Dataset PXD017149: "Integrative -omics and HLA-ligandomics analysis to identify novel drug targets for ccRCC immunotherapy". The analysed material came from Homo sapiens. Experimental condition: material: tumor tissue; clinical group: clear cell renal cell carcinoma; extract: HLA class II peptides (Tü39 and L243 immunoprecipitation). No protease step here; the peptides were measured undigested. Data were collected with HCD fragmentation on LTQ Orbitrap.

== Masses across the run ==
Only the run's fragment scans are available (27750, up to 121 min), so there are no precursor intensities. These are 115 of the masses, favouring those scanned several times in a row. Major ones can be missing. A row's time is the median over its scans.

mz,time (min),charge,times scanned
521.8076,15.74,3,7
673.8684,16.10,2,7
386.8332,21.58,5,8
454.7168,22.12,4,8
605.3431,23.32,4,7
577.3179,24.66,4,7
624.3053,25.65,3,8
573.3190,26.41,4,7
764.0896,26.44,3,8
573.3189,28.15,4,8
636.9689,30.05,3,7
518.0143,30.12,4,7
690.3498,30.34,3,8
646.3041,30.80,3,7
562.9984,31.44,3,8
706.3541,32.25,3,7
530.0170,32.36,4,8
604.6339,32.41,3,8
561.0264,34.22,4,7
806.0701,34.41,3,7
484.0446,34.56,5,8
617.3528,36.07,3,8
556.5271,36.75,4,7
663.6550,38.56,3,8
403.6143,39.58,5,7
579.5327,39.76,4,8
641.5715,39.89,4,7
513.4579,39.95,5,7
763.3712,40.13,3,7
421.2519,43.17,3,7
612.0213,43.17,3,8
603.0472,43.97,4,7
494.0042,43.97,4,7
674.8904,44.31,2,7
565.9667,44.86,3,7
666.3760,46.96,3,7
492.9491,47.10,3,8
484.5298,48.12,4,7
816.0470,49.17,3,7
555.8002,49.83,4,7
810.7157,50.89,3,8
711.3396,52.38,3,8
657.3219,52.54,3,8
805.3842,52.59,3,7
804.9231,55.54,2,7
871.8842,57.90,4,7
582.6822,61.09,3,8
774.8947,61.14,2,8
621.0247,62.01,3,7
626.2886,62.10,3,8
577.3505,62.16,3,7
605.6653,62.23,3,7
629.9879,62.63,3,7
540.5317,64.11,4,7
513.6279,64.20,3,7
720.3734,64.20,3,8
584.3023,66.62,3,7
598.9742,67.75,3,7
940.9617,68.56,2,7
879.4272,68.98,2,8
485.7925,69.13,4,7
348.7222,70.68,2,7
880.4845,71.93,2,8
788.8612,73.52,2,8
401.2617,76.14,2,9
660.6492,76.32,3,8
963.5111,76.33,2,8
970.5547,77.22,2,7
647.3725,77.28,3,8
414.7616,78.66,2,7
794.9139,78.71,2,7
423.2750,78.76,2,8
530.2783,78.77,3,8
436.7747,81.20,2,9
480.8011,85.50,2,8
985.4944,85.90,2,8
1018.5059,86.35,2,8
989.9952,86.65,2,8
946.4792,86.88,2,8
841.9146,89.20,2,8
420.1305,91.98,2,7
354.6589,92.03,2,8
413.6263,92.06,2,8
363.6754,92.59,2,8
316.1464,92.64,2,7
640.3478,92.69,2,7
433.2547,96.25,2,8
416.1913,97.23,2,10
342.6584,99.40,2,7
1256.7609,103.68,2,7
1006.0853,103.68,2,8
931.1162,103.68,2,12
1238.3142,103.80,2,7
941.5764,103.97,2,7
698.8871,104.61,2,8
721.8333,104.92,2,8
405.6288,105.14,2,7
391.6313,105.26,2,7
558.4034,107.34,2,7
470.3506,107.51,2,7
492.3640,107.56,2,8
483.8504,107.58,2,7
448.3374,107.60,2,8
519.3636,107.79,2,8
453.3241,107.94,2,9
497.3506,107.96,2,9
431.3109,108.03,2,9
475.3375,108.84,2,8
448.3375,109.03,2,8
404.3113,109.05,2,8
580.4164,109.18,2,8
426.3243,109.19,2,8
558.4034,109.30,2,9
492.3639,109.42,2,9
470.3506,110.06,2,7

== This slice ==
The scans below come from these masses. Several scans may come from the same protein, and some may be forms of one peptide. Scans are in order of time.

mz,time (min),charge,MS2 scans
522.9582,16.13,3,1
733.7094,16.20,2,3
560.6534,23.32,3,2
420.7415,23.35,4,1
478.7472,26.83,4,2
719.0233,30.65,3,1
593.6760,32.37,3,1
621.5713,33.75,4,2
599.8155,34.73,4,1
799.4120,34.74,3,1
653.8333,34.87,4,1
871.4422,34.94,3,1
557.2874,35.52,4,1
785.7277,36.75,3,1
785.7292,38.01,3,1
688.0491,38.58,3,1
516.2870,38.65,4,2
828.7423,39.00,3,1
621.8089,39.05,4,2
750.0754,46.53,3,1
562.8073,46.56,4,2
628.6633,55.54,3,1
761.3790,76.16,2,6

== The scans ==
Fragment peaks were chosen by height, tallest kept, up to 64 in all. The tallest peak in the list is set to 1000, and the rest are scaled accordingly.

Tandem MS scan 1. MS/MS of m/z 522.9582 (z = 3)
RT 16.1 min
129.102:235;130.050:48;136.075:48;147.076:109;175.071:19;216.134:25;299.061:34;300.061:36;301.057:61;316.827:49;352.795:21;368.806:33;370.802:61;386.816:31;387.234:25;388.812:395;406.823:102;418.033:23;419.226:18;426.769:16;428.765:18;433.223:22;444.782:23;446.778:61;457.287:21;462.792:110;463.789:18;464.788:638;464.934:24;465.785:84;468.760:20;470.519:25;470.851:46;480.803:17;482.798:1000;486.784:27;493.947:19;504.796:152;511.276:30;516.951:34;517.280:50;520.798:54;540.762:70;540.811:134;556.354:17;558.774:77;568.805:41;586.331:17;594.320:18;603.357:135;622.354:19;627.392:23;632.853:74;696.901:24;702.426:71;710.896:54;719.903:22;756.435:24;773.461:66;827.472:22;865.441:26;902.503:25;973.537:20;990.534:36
Hits:
#1 SSKKYAEAVTRAKQ, 99%
Protein: Phosphoglycerate kinase 1 (PGK1, P00558)
Ion assignments: y1 +Q 147.076, y5 603.357, y6 +V 702.426, y7 +A 773.461, y7²⁺ 387.234, y8 +E 902.503, y9 +A 973.537, y10²⁺ +Y 568.805, y11²⁺ +K 632.853, y12²⁺ +K 696.901, y12³⁺ 464.934, y13³⁺ +S 493.947, b2 +SS 175.071, b4²⁺ +KK 216.134, b5 +Y 594.320, b8 +AEA 865.441, b8²⁺ 433.223, b13²⁺ 710.896, y1-NH3 130.050, y5-NH3 586.331, y7-NH3 756.435, parent-H2O³⁺ 516.951, parent-NH3³⁺ 517.280, Y immonium 136.075

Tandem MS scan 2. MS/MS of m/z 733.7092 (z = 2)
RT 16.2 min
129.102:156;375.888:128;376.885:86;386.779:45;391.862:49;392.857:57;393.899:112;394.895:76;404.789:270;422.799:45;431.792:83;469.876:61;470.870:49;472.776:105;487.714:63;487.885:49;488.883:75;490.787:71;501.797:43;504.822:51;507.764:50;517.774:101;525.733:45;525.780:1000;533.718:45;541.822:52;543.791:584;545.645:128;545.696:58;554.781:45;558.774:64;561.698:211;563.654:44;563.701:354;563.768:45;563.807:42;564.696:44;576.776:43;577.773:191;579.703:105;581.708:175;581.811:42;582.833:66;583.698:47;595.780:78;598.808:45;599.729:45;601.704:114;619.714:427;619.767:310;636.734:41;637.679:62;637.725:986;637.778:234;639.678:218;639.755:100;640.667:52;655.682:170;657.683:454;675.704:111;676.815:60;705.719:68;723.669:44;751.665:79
Hits: no peptide assigned

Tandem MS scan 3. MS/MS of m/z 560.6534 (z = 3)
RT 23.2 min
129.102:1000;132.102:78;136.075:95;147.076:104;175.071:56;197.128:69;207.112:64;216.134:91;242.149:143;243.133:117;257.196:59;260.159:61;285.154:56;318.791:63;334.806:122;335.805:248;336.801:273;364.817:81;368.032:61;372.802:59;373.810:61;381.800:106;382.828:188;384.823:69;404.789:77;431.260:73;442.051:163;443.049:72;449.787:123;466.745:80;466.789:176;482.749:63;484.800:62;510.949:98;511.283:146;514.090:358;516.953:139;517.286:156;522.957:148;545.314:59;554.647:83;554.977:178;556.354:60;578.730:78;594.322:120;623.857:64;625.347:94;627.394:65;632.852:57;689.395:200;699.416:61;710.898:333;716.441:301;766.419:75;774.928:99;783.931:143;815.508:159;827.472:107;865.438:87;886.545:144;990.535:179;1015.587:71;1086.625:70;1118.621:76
Against scan 1, this peptide measures about 113.09 Da heavier. The peaks in common include that scan's b2, b4²⁺, b5, b8 and b13²⁺. Shifted by that mass: that scan's y1 to 260.159 (y2 here), y5 to 716.441 (y6 here), y6 to 815.508 (y7 here), y7 to 886.545 (y8 here), y8 to 1015.587 (y9 here).
Hits:
#1 SSKKYAEAVTRAKQI, 99%
Protein: Phosphoglycerate kinase 1 (PGK1, P00558)
Ion assignments: y1 +I 132.102, y2 +Q 260.159, y6 716.441, y7 +V 815.508, y8 +A 886.545, y9 +E 1015.587, y10 +A 1086.625, y11²⁺ +Y 625.347, y12²⁺ +K 689.395, b2 +SS 175.071, b4 +KK 431.260, b4²⁺ 216.134, b5 +Y 594.322, b8 +AEA 865.438, b13²⁺ 710.898, b14²⁺ +Q 774.928, y2-H2O 242.149, y2-NH3 243.133, y6-NH3 699.416, b3-H2O 285.154, b14-NH3²⁺ 766.419, a2 147.076, parent-H2O³⁺ 554.647, parent-NH3³⁺ 554.977, Y immonium 136.075

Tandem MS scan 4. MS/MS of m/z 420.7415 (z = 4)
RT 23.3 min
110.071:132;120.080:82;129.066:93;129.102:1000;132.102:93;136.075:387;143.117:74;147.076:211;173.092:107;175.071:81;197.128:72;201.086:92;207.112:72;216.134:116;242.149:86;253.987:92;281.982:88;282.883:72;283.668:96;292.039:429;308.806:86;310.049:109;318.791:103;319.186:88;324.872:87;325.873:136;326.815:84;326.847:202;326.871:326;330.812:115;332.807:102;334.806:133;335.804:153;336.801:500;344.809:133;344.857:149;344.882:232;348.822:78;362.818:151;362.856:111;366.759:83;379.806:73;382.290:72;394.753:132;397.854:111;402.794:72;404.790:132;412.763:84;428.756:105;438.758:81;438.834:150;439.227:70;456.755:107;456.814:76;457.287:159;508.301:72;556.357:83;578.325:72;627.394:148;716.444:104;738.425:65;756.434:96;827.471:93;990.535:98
Same neutral mass as scan 3, in a different charge state and at about the same time. Recurring here: scan 3's b2, b4²⁺, y1 and y6.
Hits:
#1 SSKKYAEAVTRAKQI, 90%
Protein: Phosphoglycerate kinase 1 (PGK1, P00558)
Ion assignments: y1 +I 132.102, y6 716.444, y9²⁺ +EAV 508.301, b2 +SS 175.071, b4²⁺ +KK 216.134, y2-H2O 242.149, a2 147.076, Y immonium 136.075

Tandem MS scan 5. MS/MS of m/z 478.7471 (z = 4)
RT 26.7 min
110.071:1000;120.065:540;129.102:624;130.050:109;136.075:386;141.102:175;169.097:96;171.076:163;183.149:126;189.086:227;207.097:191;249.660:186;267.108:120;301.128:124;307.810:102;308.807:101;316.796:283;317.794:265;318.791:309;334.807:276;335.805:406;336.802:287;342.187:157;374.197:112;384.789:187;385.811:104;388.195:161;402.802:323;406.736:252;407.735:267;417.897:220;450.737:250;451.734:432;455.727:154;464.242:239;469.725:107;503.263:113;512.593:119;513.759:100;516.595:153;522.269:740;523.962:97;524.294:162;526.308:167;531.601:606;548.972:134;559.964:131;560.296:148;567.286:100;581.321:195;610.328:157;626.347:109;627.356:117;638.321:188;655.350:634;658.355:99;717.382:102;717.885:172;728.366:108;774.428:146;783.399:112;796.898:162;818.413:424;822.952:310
Hits:
#1 GGARLAEYHAKATEHLST, 99%
Protein: Apolipoprotein A-I (APOA1, P02647)
Ion assignments: y1 +T 120.065, y2 +S 207.097, b4 342.187, b6 +LA 526.308, b7 +E 655.350, b8 +Y 818.413, b10²⁺ +HA 513.759, b14²⁺ 728.366, b15²⁺ +H 796.898, b15³⁺ 531.601, y2-H2O 189.086, b7-NH3 638.321, b9-NH3²⁺ 469.725, a7 627.356, H immonium 110.071, Y immonium 136.075

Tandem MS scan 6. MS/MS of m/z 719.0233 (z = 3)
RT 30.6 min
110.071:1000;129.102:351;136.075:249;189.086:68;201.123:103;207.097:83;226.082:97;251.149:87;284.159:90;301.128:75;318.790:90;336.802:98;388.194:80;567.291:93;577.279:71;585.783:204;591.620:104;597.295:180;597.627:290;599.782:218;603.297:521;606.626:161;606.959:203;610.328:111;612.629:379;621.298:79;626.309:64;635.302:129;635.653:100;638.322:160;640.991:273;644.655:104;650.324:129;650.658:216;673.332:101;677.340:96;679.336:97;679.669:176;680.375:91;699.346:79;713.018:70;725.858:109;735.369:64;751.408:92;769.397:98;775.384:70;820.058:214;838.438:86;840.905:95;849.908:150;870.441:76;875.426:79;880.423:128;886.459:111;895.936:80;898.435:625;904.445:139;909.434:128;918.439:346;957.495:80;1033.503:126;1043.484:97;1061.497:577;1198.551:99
Relative to scan 5, this peptide measures about 243.09 Da heavier. Recurring here: that scan's y2. Moved by the same mass, divided by the ion's charge: scan 5's b6 to 769.397 (b8 here), b7 to 898.435 (b9 here), b8 to 1061.497 (b10 here), b10²⁺ to 635.302 (b12²⁺ here), b14²⁺ to 849.908 (b16²⁺ here).
Hits:
#1 ENGGARLAEYHAKATEHLST, 90%
Protein: Apolipoprotein A-I (APOA1, P02647)
Ion assignments: y2 +ST 207.097, y8 886.459, y9 +A 957.495, b8 769.397, b9 +E 898.435, b10 +Y 1061.497, b11 +H 1198.551, b11²⁺ 599.782, b12²⁺ +A 635.302, b13²⁺ +K 699.346, b16²⁺ +ATE 849.908, b17²⁺ +H 918.439, y2-H2O 189.086, b2-H2O 226.082, b9-H2O 880.423, b10-H2O 1043.484, b14-H2O²⁺ 725.858, b16-H2O²⁺ 840.905, b17-H2O²⁺ 909.434, a9 870.441, a10 1033.503, parent-H2O³⁺ 713.018, int. LS 201.123, int. HL 251.149, int. YH 301.128, H immonium 110.071, Y immonium 136.075

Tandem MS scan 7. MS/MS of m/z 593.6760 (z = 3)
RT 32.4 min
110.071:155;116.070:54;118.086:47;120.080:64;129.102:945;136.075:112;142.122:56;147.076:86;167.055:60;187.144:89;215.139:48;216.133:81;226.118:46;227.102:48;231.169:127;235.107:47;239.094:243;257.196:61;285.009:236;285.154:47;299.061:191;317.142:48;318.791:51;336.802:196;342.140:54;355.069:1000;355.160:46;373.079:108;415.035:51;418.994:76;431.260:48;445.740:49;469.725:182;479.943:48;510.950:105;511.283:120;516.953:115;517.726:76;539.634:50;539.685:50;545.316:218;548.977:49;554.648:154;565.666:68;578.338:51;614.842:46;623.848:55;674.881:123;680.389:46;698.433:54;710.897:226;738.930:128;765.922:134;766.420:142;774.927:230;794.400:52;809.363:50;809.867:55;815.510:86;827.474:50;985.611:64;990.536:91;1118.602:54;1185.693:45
Compared with scan 3, the neutral mass is about 99.07 Da heavier. The peaks in common include that scan's b4, b4²⁺, b13²⁺ and b14²⁺. Shifted by that mass, divided by the ion's charge: scan 3's y1 to 231.169 (y2 here), y6 to 815.510 (y7 here), y8 to 985.611 (y9 here), y10 to 1185.693 (y11 here), y11²⁺ to 674.881 (y12²⁺ here).
Hits:
#1 SSKKYAEAVTRAKQIV, 99%
Protein: Phosphoglycerate kinase 1 (PGK1, P00558)
Ion assignments: y1 +V 118.086, y2 +I 231.169, y7 815.510, y9 +AV 985.611, y11 +AE 1185.693, y12²⁺ +Y 674.881, y13²⁺ +K 738.930, b4 431.260, b4²⁺ 216.133, b7 +YAE 794.400, b13²⁺ 710.897, b14²⁺ +Q 774.927, b3-H2O 285.154, b14-H2O²⁺ 765.922, b14-NH3²⁺ 766.420, a2 147.076, Y immonium 136.075

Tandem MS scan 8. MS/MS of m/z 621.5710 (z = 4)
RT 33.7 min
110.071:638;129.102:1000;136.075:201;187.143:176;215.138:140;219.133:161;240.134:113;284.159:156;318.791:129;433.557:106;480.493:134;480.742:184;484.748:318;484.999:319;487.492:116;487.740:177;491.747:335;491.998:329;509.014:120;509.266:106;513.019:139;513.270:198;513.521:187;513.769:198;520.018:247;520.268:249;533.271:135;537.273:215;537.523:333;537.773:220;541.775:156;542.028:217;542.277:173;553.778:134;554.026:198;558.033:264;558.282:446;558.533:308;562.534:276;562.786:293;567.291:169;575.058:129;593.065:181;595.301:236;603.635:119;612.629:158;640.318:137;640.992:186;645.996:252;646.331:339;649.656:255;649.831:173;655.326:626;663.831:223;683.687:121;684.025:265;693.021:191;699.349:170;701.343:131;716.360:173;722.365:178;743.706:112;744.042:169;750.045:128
Hits:
#1 KENGGARLAEYHAKATEHLSTLS, 90%
Protein: Apolipoprotein A-I (APOA1, P02647)
Ion assignments: y2 +LS 219.133, b10²⁺ 513.769, b11²⁺ +Y 595.301, b12²⁺ +H 663.831, b13²⁺ +A 699.349, b14³⁺ +K 509.266, b18³⁺ 655.326, b19³⁺ +L 693.021, b2-H2O 240.134, H immonium 110.071, Y immonium 136.075

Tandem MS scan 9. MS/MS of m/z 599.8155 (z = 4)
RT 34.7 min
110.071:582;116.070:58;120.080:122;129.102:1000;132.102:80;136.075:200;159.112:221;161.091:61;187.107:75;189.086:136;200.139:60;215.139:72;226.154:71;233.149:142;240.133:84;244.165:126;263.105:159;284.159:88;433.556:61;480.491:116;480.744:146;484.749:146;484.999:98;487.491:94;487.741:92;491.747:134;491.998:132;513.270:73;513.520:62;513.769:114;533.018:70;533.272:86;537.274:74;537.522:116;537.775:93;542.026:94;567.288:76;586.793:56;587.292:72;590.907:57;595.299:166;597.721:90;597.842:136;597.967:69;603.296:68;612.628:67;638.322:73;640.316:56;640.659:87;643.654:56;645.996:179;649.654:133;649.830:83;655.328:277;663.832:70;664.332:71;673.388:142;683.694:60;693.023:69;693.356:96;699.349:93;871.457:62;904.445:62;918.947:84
Against scan 8, the neutral mass is about 87.02 Da lighter. The peaks in common include that scan's b10²⁺, b11²⁺, b12²⁺, b13²⁺, b18³⁺ and b19³⁺.
Hits:
#1 KENGGARLAEYHAKATEHLSTL, 90%
Protein: Apolipoprotein A-I (APOA1, P02647)
Ion assignments: y1 +L 132.102, y2 +T 233.149, y8 871.457, b10²⁺ 513.769, b11²⁺ +Y 595.299, b12²⁺ +H 663.832, b13²⁺ +A 699.349, b18³⁺ 655.328, b19³⁺ +L 693.023, y2-H2O 215.139, b2-H2O 240.133, b11-NH3²⁺ 586.793, H immonium 110.071, Y immonium 136.075, b11-NH3²⁺ iso1 587.292, b12²⁺ iso1 664.332, b19³⁺ iso1 693.356

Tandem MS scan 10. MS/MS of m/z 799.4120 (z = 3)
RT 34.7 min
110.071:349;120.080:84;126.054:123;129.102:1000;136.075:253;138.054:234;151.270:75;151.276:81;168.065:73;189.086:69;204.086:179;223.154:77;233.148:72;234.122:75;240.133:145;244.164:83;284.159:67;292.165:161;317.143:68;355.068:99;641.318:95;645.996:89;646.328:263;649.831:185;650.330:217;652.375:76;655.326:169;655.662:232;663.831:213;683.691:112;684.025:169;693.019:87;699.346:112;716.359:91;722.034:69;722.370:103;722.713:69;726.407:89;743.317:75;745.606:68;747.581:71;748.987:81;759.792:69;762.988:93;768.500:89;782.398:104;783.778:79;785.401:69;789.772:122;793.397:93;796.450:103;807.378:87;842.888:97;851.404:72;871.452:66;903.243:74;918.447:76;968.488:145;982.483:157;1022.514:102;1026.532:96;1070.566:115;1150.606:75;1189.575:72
Same neutral mass as scan 9, at another charge and at about the same time. The peaks in common include scan 9's b12²⁺, b13²⁺, y2 and y8.
Hits:
#1 KENGGARLAEYHAKATEHLSTL, 90%
Protein: Apolipoprotein A-I (APOA1, P02647)
Ion assignments: y2 +TL 233.148, y8 871.452, y10 +AK 1070.566, b10 1026.532, b11 +Y 1189.575, b12²⁺ +H 663.831, b13²⁺ +A 699.346, b18²⁺ 982.483, y7-H2O 782.398, b2-H2O 240.133, b12-NH3²⁺ 655.326, parent-H2O³⁺ 793.397, H immonium 110.071, Y immonium 136.075

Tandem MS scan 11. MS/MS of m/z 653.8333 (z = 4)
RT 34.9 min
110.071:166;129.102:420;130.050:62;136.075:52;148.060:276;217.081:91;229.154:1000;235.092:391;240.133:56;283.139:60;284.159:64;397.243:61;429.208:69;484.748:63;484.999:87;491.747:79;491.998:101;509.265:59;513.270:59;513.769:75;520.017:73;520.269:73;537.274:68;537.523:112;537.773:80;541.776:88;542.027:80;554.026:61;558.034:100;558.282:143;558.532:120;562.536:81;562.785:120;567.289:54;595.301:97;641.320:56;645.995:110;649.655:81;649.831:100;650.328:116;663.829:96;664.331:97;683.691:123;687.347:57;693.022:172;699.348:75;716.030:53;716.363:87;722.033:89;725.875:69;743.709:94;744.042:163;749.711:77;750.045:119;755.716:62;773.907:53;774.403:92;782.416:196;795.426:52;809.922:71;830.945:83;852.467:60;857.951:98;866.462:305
Compared with scan 8, the neutral mass is about 129.05 Da heavier. Shared peaks include that scan's b10²⁺, b11²⁺, b12²⁺, b13²⁺, b14³⁺ and b19³⁺.
Hits:
#1 KENGGARLAEYHAKATEHLSTLSE, 90%
Protein: Apolipoprotein A-I (APOA1, P02647)
Ion assignments: y1 +E 148.060, y2 +S 235.092, b4 429.208, b10²⁺ 513.769, b11²⁺ +Y 595.301, b12²⁺ +H 663.829, b13²⁺ +A 699.348, b14³⁺ +K 509.265, b19³⁺ 693.022, b20³⁺ +S 722.033, b21³⁺ +T 755.716, y1-H2O 130.050, y2-H2O 217.081, b2-H2O 240.133, H immonium 110.071, Y immonium 136.075, b12²⁺ iso1 664.331

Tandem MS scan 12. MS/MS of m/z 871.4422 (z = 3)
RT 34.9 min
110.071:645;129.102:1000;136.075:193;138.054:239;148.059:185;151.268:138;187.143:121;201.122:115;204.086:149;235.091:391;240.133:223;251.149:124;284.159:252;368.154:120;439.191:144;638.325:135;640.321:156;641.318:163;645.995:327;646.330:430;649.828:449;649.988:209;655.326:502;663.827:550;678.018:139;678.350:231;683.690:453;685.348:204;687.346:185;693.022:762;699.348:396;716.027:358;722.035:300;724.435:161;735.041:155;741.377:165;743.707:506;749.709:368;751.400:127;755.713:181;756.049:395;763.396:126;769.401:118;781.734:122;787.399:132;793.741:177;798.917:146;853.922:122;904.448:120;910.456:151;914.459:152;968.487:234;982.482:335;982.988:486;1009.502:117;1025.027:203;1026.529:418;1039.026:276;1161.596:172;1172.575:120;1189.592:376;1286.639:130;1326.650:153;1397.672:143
Same neutral mass as scan 11, at another charge and at about the same time. Shared peaks include scan 11's b12²⁺, b13²⁺, y1 and y2.
Hits:
#1 KENGGARLAEYHAKATEHLSTLSE, 90%
Protein: Apolipoprotein A-I (APOA1, P02647)
Ion assignments: y1 +E 148.059, y2 +S 235.091, y12 1286.639, b10 1026.529, b11 +Y 1189.592, b12 +H 1326.650, b12²⁺ 663.827, b13 +A 1397.672, b13²⁺ 699.348, b14²⁺ +K 763.396, b15²⁺ +A 798.917, b18²⁺ +TEH 982.482, b19²⁺ +L 1039.026, b2-H2O 240.133, b10-NH3 1009.502, b11-NH3 1172.575, a11 1161.596, int. TEH 368.154, int. ATEH 439.191, H immonium 110.071, Y immonium 136.075, b18²⁺ iso1 982.988

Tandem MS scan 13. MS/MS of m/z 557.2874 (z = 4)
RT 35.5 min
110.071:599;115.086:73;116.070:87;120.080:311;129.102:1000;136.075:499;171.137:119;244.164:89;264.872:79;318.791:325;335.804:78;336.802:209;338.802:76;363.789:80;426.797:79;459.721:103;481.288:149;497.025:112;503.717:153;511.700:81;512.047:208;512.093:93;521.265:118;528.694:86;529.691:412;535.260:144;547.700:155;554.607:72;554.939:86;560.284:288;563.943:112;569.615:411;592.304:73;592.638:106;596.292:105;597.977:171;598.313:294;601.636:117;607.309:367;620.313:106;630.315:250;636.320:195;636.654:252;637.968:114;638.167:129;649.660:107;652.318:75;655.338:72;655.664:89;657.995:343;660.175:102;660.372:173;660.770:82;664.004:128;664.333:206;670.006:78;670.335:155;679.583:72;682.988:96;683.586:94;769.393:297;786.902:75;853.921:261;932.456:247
Relative to scan 8, the neutral mass is about 257.13 Da lighter. Moved by the same mass, divided by the ion's charge: that scan's b12²⁺ to 535.260 (b10²⁺ here), b18³⁺ to 569.615 (b16³⁺ here), b19³⁺ to 607.309 (b17³⁺ here).
Hits:
#1 NGGARLAEYHAKATEHLSTLS, 90%
Protein: Apolipoprotein A-I (APOA1, P02647)
Ion assignments: b8 769.393, b9 +Y 932.456, b10²⁺ +H 535.260, b16²⁺ 853.921, b16³⁺ 569.615, b17³⁺ +L 607.309, b18³⁺ +S 636.320, b19³⁺ +T 670.006, H immonium 110.071, Y immonium 136.075, b18³⁺ iso1 636.654, b19³⁺ iso1 670.335

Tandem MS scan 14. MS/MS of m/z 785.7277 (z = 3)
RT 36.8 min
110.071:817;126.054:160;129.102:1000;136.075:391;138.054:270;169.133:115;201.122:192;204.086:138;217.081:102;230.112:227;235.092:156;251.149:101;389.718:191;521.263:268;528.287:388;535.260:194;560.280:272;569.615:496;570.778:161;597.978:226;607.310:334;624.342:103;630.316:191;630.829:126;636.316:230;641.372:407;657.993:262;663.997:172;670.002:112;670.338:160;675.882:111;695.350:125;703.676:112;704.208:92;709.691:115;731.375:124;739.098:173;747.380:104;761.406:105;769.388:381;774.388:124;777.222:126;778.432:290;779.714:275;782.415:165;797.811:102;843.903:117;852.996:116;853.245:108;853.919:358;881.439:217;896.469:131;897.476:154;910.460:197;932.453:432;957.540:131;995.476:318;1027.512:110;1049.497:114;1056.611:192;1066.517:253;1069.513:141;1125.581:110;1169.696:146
Compared with scan 13, this peptide measures about 129.04 Da heavier. Shared peaks include that scan's b8, b9, b10²⁺ and b16²⁺.
Hits:
#1 NGGARLAEYHAKATEHLSTLSE, 90%
Protein: Apolipoprotein A-I (APOA1, P02647)
Ion assignments: y2 +SE 235.092, y19³⁺ 709.691, b8 769.388, b9 +Y 932.453, b10 +H 1069.513, b10²⁺ 535.260, b11²⁺ +A 570.778, b13²⁺ +KA 670.338, b16²⁺ +TEH 853.919, b17²⁺ +L 910.460, y2-H2O 217.081, parent-H2O³⁺ 779.714, H immonium 110.071, Y immonium 136.075

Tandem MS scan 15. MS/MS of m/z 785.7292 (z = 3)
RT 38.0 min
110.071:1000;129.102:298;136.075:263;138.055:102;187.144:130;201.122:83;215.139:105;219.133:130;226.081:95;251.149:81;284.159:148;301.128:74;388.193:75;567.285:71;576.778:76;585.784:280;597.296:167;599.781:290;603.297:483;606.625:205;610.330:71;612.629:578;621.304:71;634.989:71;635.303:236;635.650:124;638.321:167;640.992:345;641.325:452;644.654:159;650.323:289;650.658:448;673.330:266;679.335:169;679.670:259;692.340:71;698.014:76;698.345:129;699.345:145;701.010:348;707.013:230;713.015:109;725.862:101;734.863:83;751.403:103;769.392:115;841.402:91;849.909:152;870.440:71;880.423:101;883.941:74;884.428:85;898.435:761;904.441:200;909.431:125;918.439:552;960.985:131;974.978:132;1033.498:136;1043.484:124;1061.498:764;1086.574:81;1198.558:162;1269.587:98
Compared with scan 8, this peptide measures about 128.09 Da lighter. Recurring here: scan 8's y2. Shifted by that mass, divided by the ion's charge: that scan's b12²⁺ to 599.781 (b11²⁺ here), b13²⁺ to 635.303 (b12²⁺ here).
Hits:
#1 ENGGARLAEYHAKATEHLSTLS, 99%
Protein: Apolipoprotein A-I (APOA1, P02647)
Ion assignments: y2 +LS 219.133, y10 1086.574, b8 769.392, b9 +E 898.435, b10 +Y 1061.498, b11 +H 1198.558, b11²⁺ 599.781, b12 +A 1269.587, b12²⁺ 635.303, b13²⁺ +K 699.345, b14²⁺ +A 734.863, b16²⁺ +TE 849.909, b17²⁺ +H 918.439, b18²⁺ +L 974.978, y2-H2O 201.122, b2-H2O 226.081, b9-H2O 880.423, b10-H2O 1043.484, b14-H2O²⁺ 725.862, b16-NH3²⁺ 841.402, b17-H2O²⁺ 909.431, a9 870.440, a10 1033.498, int. TL-CO 187.144, int. TL 215.139, int. HL 251.149, int. YH 301.128, H immonium 110.071, Y immonium 136.075

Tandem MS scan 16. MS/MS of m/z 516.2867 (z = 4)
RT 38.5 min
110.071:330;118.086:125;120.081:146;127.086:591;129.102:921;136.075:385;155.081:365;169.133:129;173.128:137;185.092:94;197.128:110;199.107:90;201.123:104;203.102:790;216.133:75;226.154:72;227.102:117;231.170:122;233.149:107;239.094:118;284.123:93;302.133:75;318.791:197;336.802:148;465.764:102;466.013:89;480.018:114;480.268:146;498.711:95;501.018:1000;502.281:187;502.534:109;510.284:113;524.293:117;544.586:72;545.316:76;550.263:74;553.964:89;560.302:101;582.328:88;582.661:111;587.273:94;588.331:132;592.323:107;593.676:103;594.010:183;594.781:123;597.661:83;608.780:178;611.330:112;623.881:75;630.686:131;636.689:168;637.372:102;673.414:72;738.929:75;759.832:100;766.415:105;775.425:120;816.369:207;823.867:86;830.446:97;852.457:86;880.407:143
Compared with scan 7, the neutral mass is about 283.11 Da heavier. The peaks in common include scan 7's y1, y2 and y13²⁺. Shifted by that mass, divided by the ion's charge: scan 7's b13²⁺ to 852.457 (b16²⁺ here).
Hits:
#1 GPESSKKYAEAVTRAKQIV, 90%
Protein: Phosphoglycerate kinase 1 (PGK1, P00558)
Ion assignments: y1 +V 118.086, y2 +I 231.170, y13²⁺ 738.929, y16³⁺ +SSK 593.676, y17³⁺ +E 636.689, b2 +GP 155.081, b3 +E 284.123, b16²⁺ 852.457, b17³⁺ +Q 611.330, a2 127.086, Y immonium 136.075, y16³⁺ iso1 594.010

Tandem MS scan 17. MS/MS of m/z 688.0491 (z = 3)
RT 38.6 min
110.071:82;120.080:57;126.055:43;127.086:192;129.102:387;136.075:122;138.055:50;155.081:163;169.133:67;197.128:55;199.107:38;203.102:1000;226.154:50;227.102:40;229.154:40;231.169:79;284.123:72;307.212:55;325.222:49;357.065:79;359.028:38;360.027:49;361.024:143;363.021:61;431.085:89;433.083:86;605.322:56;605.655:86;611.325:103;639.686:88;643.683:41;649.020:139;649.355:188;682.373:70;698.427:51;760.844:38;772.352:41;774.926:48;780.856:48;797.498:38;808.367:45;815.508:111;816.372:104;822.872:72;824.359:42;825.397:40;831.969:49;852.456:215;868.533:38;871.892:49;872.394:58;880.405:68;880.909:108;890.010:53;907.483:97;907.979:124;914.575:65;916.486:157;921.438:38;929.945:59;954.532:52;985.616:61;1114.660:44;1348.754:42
The same neutral mass as scan 16, at another charge and at about the same time. Recurring here: scan 16's b2, b3, b16²⁺ and y2.
Hits:
#1 GPESSKKYAEAVTRAKQIV, 99%
Protein: Phosphoglycerate kinase 1 (PGK1, P00558)
Ion assignments: y2 +IV 231.169, y7 815.508, y8 +V 914.575, y9 +A 985.616, y10 +E 1114.660, y12 +YA 1348.754, y16²⁺ 890.010, y17²⁺ +E 954.532, b2 +GP 155.081, b3 +E 284.123, b16²⁺ 852.456, b17²⁺ +Q 916.486, y7-H2O 797.498, b17-H2O²⁺ 907.483, b17-NH3²⁺ 907.979, a2 127.086, parent-NH3³⁺ 682.373, Y immonium 136.075

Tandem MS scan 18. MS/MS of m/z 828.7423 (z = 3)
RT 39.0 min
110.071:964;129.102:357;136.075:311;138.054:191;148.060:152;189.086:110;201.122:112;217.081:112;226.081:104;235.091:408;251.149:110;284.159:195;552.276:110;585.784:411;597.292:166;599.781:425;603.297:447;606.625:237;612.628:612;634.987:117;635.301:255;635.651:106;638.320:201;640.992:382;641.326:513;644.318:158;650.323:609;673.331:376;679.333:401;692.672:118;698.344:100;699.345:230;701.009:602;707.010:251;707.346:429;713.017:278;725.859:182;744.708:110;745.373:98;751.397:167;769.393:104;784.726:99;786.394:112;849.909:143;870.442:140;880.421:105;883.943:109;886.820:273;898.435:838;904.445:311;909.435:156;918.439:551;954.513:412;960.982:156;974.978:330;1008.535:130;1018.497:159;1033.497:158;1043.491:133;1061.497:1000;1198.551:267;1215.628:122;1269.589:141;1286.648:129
Against scan 11, the neutral mass is about 128.10 Da lighter. The peaks in common include scan 11's y1 and y2. Shifted by that mass, divided by the ion's charge: scan 11's b12²⁺ to 599.781 (b11²⁺ here), b13²⁺ to 635.301 (b12²⁺ here).
Hits:
#1 ENGGARLAEYHAKATEHLSTLSE, 99%
Protein: Apolipoprotein A-I (APOA1, P02647)
Ion assignments: y1 +E 148.060, y2 +S 235.091, y7 786.394, y11 1215.628, y12 +A 1286.648, b8 769.393, b9 +E 898.435, b10 +Y 1061.497, b11 +H 1198.551, b11²⁺ 599.781, b12 +A 1269.589, b12²⁺ 635.301, b13²⁺ +K 699.345, b16²⁺ +ATE 849.909, b17²⁺ +H 918.439, b18²⁺ +L 974.978, b19²⁺ +S 1018.497, y2-H2O 217.081, b2-H2O 226.081, b9-H2O 880.421, b10-H2O 1043.491, b14-H2O²⁺ 725.859, b17-H2O²⁺ 909.435, a9 870.442, a10 1033.497, int. ST 189.086, int. LS 201.122, int. HL 251.149, H immonium 110.071, Y immonium 136.075

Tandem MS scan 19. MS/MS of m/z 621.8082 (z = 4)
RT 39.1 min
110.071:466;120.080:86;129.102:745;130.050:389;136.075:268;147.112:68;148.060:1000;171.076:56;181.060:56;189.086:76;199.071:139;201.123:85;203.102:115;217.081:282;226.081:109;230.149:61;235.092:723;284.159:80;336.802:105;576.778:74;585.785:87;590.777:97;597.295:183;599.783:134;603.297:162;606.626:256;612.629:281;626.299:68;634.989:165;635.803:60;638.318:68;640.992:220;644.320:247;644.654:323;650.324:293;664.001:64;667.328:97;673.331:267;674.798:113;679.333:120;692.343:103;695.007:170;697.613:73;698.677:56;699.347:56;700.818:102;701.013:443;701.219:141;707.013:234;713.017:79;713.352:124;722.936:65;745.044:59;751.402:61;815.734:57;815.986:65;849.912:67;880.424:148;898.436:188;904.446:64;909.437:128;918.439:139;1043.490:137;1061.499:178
Same neutral mass as scan 18, in a different charge state and at about the same time. Recurring here: scan 18's b9, b10, b11²⁺, b13²⁺, b16²⁺, b17²⁺, y1 and y2.
Hits:
#1 ENGGARLAEYHAKATEHLSTLSE, 99%
Protein: Apolipoprotein A-I (APOA1, P02647)
Ion assignments: y1 +E 148.060, y2 +S 235.092, b9 898.436, b10 +Y 1061.499, b11²⁺ +H 599.783, b13²⁺ +AK 699.347, b16²⁺ +ATE 849.912, b17²⁺ +H 918.439, b17³⁺ 612.629, b18³⁺ +L 650.324, b19³⁺ +S 679.333, b20³⁺ +T 713.017, y1-H2O 130.050, y2-H2O 217.081, b2-H2O 226.081, b9-H2O 880.424, b10-H2O 1043.490, b11-H2O²⁺ 590.777, b12-H2O²⁺ 626.299, b17-H2O²⁺ 909.437, int. ST-H2O 171.076, int. ST 189.086, int. LS 201.123, H immonium 110.071, Y immonium 136.075, b20³⁺ iso1 713.352

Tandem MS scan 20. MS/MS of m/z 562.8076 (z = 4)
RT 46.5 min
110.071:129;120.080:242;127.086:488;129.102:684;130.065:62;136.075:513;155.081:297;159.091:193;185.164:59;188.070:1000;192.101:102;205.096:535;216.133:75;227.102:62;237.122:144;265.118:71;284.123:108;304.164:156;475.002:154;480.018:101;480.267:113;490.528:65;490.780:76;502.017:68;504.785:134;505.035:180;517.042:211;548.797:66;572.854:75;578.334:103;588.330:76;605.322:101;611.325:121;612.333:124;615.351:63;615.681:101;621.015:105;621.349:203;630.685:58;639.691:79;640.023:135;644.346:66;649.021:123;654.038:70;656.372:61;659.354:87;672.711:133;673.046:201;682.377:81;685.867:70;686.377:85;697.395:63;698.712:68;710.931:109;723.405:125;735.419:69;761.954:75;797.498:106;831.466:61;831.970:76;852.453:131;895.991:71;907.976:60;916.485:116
Compared with scan 17, this peptide measures about 186.08 Da heavier. The peaks in common include that scan's b2, b3, b16²⁺ and b17²⁺.
Hits:
#1 GPESSKKYAEAVTRAKQIVW, 90%
Protein: Phosphoglycerate kinase 1 (PGK1, P00558)
Ion assignments: y1 +W 205.096, y2 +V 304.164, y14²⁺ 831.970, y18³⁺ 698.712, b2 +GP 155.081, b3 +E 284.123, b16²⁺ 852.453, b17²⁺ +Q 916.485, b17³⁺ 611.325, b18³⁺ +I 649.021, y5-NH3 656.372, b17-NH3²⁺ 907.976, a2 127.086, Y immonium 136.075, W immonium 159.091

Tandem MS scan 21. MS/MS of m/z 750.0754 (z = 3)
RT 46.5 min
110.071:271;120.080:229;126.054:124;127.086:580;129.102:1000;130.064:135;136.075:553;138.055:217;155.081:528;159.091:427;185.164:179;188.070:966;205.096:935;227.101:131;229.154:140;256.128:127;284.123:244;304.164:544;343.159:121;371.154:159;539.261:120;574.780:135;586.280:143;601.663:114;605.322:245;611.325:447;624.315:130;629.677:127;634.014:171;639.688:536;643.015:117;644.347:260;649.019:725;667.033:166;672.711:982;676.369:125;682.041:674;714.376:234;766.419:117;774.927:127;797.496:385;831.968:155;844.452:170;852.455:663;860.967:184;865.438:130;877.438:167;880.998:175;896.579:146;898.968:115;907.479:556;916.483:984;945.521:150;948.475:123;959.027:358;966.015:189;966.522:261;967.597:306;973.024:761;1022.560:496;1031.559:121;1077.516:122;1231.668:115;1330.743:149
The same neutral mass as scan 20, at another charge and at about the same time. Shared peaks include that scan's b2, b3, b16²⁺, b17²⁺, y1, y2 and y14²⁺.
Hits:
#1 GPESSKKYAEAVTRAKQIVW, 99%
Protein: Phosphoglycerate kinase 1 (PGK1, P00558)
Ion assignments: y1 +W 205.096, y2 +V 304.164, y14²⁺ 831.968, b2 +GP 155.081, b3 +E 284.123, b4 +S 371.154, b6 +SK 586.280, b7 +K 714.376, b8 +Y 877.438, b9 +A 948.475, b10 +E 1077.516, b10²⁺ 539.261, b11²⁺ +A 574.780, b12²⁺ +V 624.315, b16²⁺ 852.455, b17²⁺ +Q 916.483, b18²⁺ +I 973.024, b19²⁺ +V 1022.560, b17-H2O²⁺ 907.479, a2 127.086, a3 256.128, a4 343.159, int. PE 227.101, Y immonium 136.075, W immonium 159.091

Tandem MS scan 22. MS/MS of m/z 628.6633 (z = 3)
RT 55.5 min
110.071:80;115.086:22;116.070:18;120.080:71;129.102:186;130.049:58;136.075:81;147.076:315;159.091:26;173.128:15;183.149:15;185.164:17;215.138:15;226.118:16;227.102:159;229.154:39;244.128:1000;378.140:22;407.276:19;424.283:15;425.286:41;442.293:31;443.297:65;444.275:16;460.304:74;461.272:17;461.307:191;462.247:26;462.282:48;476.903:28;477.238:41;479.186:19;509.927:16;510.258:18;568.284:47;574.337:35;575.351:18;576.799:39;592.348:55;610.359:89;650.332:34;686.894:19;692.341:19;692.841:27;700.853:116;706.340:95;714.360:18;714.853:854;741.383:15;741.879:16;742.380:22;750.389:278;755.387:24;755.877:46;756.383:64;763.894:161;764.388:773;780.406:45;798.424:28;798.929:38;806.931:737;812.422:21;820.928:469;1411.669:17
Hits:
#1 [-17.0265]-QEHTYRVVRFEVIPQ, 99%
Protein: Transmembrane 9 superfamily member 4 (TM9SF4, Q92544)
Ion assignments: y1 +Q 147.076, y2 +P 244.128, b3 +[-17.0265]-QEH 378.140, b4 +T 479.186, b9²⁺ 576.799, b10²⁺ +F 650.332, b11²⁺ +E 714.853, b12²⁺ +V 764.388, b13²⁺ +I 820.928, y1-NH3 130.049, y2-H2O 226.118, y2-NH3 227.102, b9-NH3²⁺ 568.284, b11-NH3 1411.669, b11-NH3²⁺ 706.340, b12-H2O²⁺ 755.387, b12-NH3²⁺ 755.877, b13-NH3²⁺ 812.422, H immonium 110.071, F immonium 120.080, Y immonium 136.075, b12-NH3²⁺ iso1 756.383

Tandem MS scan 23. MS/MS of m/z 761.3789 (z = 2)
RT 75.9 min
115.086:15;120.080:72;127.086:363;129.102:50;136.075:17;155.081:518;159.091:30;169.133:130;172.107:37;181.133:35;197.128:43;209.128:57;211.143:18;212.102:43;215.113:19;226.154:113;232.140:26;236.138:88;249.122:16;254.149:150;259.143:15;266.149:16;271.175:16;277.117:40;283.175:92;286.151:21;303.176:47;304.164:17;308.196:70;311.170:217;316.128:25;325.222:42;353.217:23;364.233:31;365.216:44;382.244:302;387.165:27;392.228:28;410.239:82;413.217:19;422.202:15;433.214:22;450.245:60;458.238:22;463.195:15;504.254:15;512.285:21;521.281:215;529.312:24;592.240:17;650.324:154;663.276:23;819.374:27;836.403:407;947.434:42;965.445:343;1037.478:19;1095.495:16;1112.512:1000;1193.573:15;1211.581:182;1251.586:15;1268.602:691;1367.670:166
Hits:
#1 GPVGVFEWEAFARG, 99%
Protein: Phosphoglycerate kinase 1 (PGK1, P00558)
Ion assignments: y2 +RG 232.140, y3 +A 303.176, y4 +F 450.245, y5 +A 521.281, y6 +E 650.324, y7 +W 836.403, y8 +E 965.445, y9 +F 1112.512, y10 +V 1211.581, y11 +G 1268.602, y12 +V 1367.670, b2 +GP 155.081, b3 +V 254.149, b4 +G 311.170, b5 +V 410.239, y2-NH3 215.113, y3-NH3 286.151, y4-NH3 433.214, y5-NH3 504.254, y7-NH3 819.374, y8-H2O 947.434, y9-NH3 1095.495, y10-H2O 1193.573, y11-NH3 1251.586, b3-H2O 236.138, b5-H2O 392.228, a2 127.086, a3 226.154, a4 283.175, a5 382.244, int. PV-CO 169.133, int. PV 197.128, int. FE-CO 249.122, int. FE 277.117, int. GVF 304.164, int. EW 316.128, int. PVGV 353.217, int. WEA 387.165, int. FEW 463.195, int. FEWE 592.240, F immonium 120.080, W immonium 159.091

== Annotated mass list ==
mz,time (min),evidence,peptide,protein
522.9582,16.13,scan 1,SSKKYAEAVTRAKQ,PGK1
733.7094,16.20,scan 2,no label,-
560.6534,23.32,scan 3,SSKKYAEAVTRAKQI,PGK1
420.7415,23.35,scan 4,SSKKYAEAVTRAKQI,PGK1
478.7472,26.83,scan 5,GGARLAEYHAKATEHLST,APOA1
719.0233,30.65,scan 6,ENGGARLAEYHAKATEHLST,APOA1
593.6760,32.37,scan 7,SSKKYAEAVTRAKQIV,PGK1
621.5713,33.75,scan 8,KENGGARLAEYHAKATEHLSTLS,APOA1
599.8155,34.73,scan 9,KENGGARLAEYHAKATEHLSTL,APOA1
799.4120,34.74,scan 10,KENGGARLAEYHAKATEHLSTL,APOA1
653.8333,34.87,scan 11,KENGGARLAEYHAKATEHLSTLSE,APOA1
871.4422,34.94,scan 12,KENGGARLAEYHAKATEHLSTLSE,APOA1
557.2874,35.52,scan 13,NGGARLAEYHAKATEHLSTLS,APOA1
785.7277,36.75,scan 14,NGGARLAEYHAKATEHLSTLSE,APOA1
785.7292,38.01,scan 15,ENGGARLAEYHAKATEHLSTLS,APOA1
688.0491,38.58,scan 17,GPESSKKYAEAVTRAKQIV,PGK1
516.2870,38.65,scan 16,GPESSKKYAEAVTRAKQIV,PGK1
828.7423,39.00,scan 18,ENGGARLAEYHAKATEHLSTLSE,APOA1
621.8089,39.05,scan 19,ENGGARLAEYHAKATEHLSTLSE,APOA1
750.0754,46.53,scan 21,GPESSKKYAEAVTRAKQIVW,PGK1
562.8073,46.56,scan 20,GPESSKKYAEAVTRAKQIVW,PGK1
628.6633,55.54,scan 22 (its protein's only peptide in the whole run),[-17.0265]-QEHTYRVVRFEVIPQ,TM9SF4 (rests on one peptide)
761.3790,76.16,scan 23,GPVGVFEWEAFARG,PGK1

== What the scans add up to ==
- Scans 1, 3, 4, 7, 16, 17, 20, 21 and 23: 6 peptides of Phosphoglycerate kinase 1 (PGK1, P00558). These scans cover residues 317-336 and 338-351 of its 417 residues.
- Scans 5, 6, 8, 9, 10, 11, 12, 13, 14, 15, 18 and 19: 9 peptides of Apolipoprotein A-I (APOA1, P02647). These scans cover residues 206-229 of its 267 residues.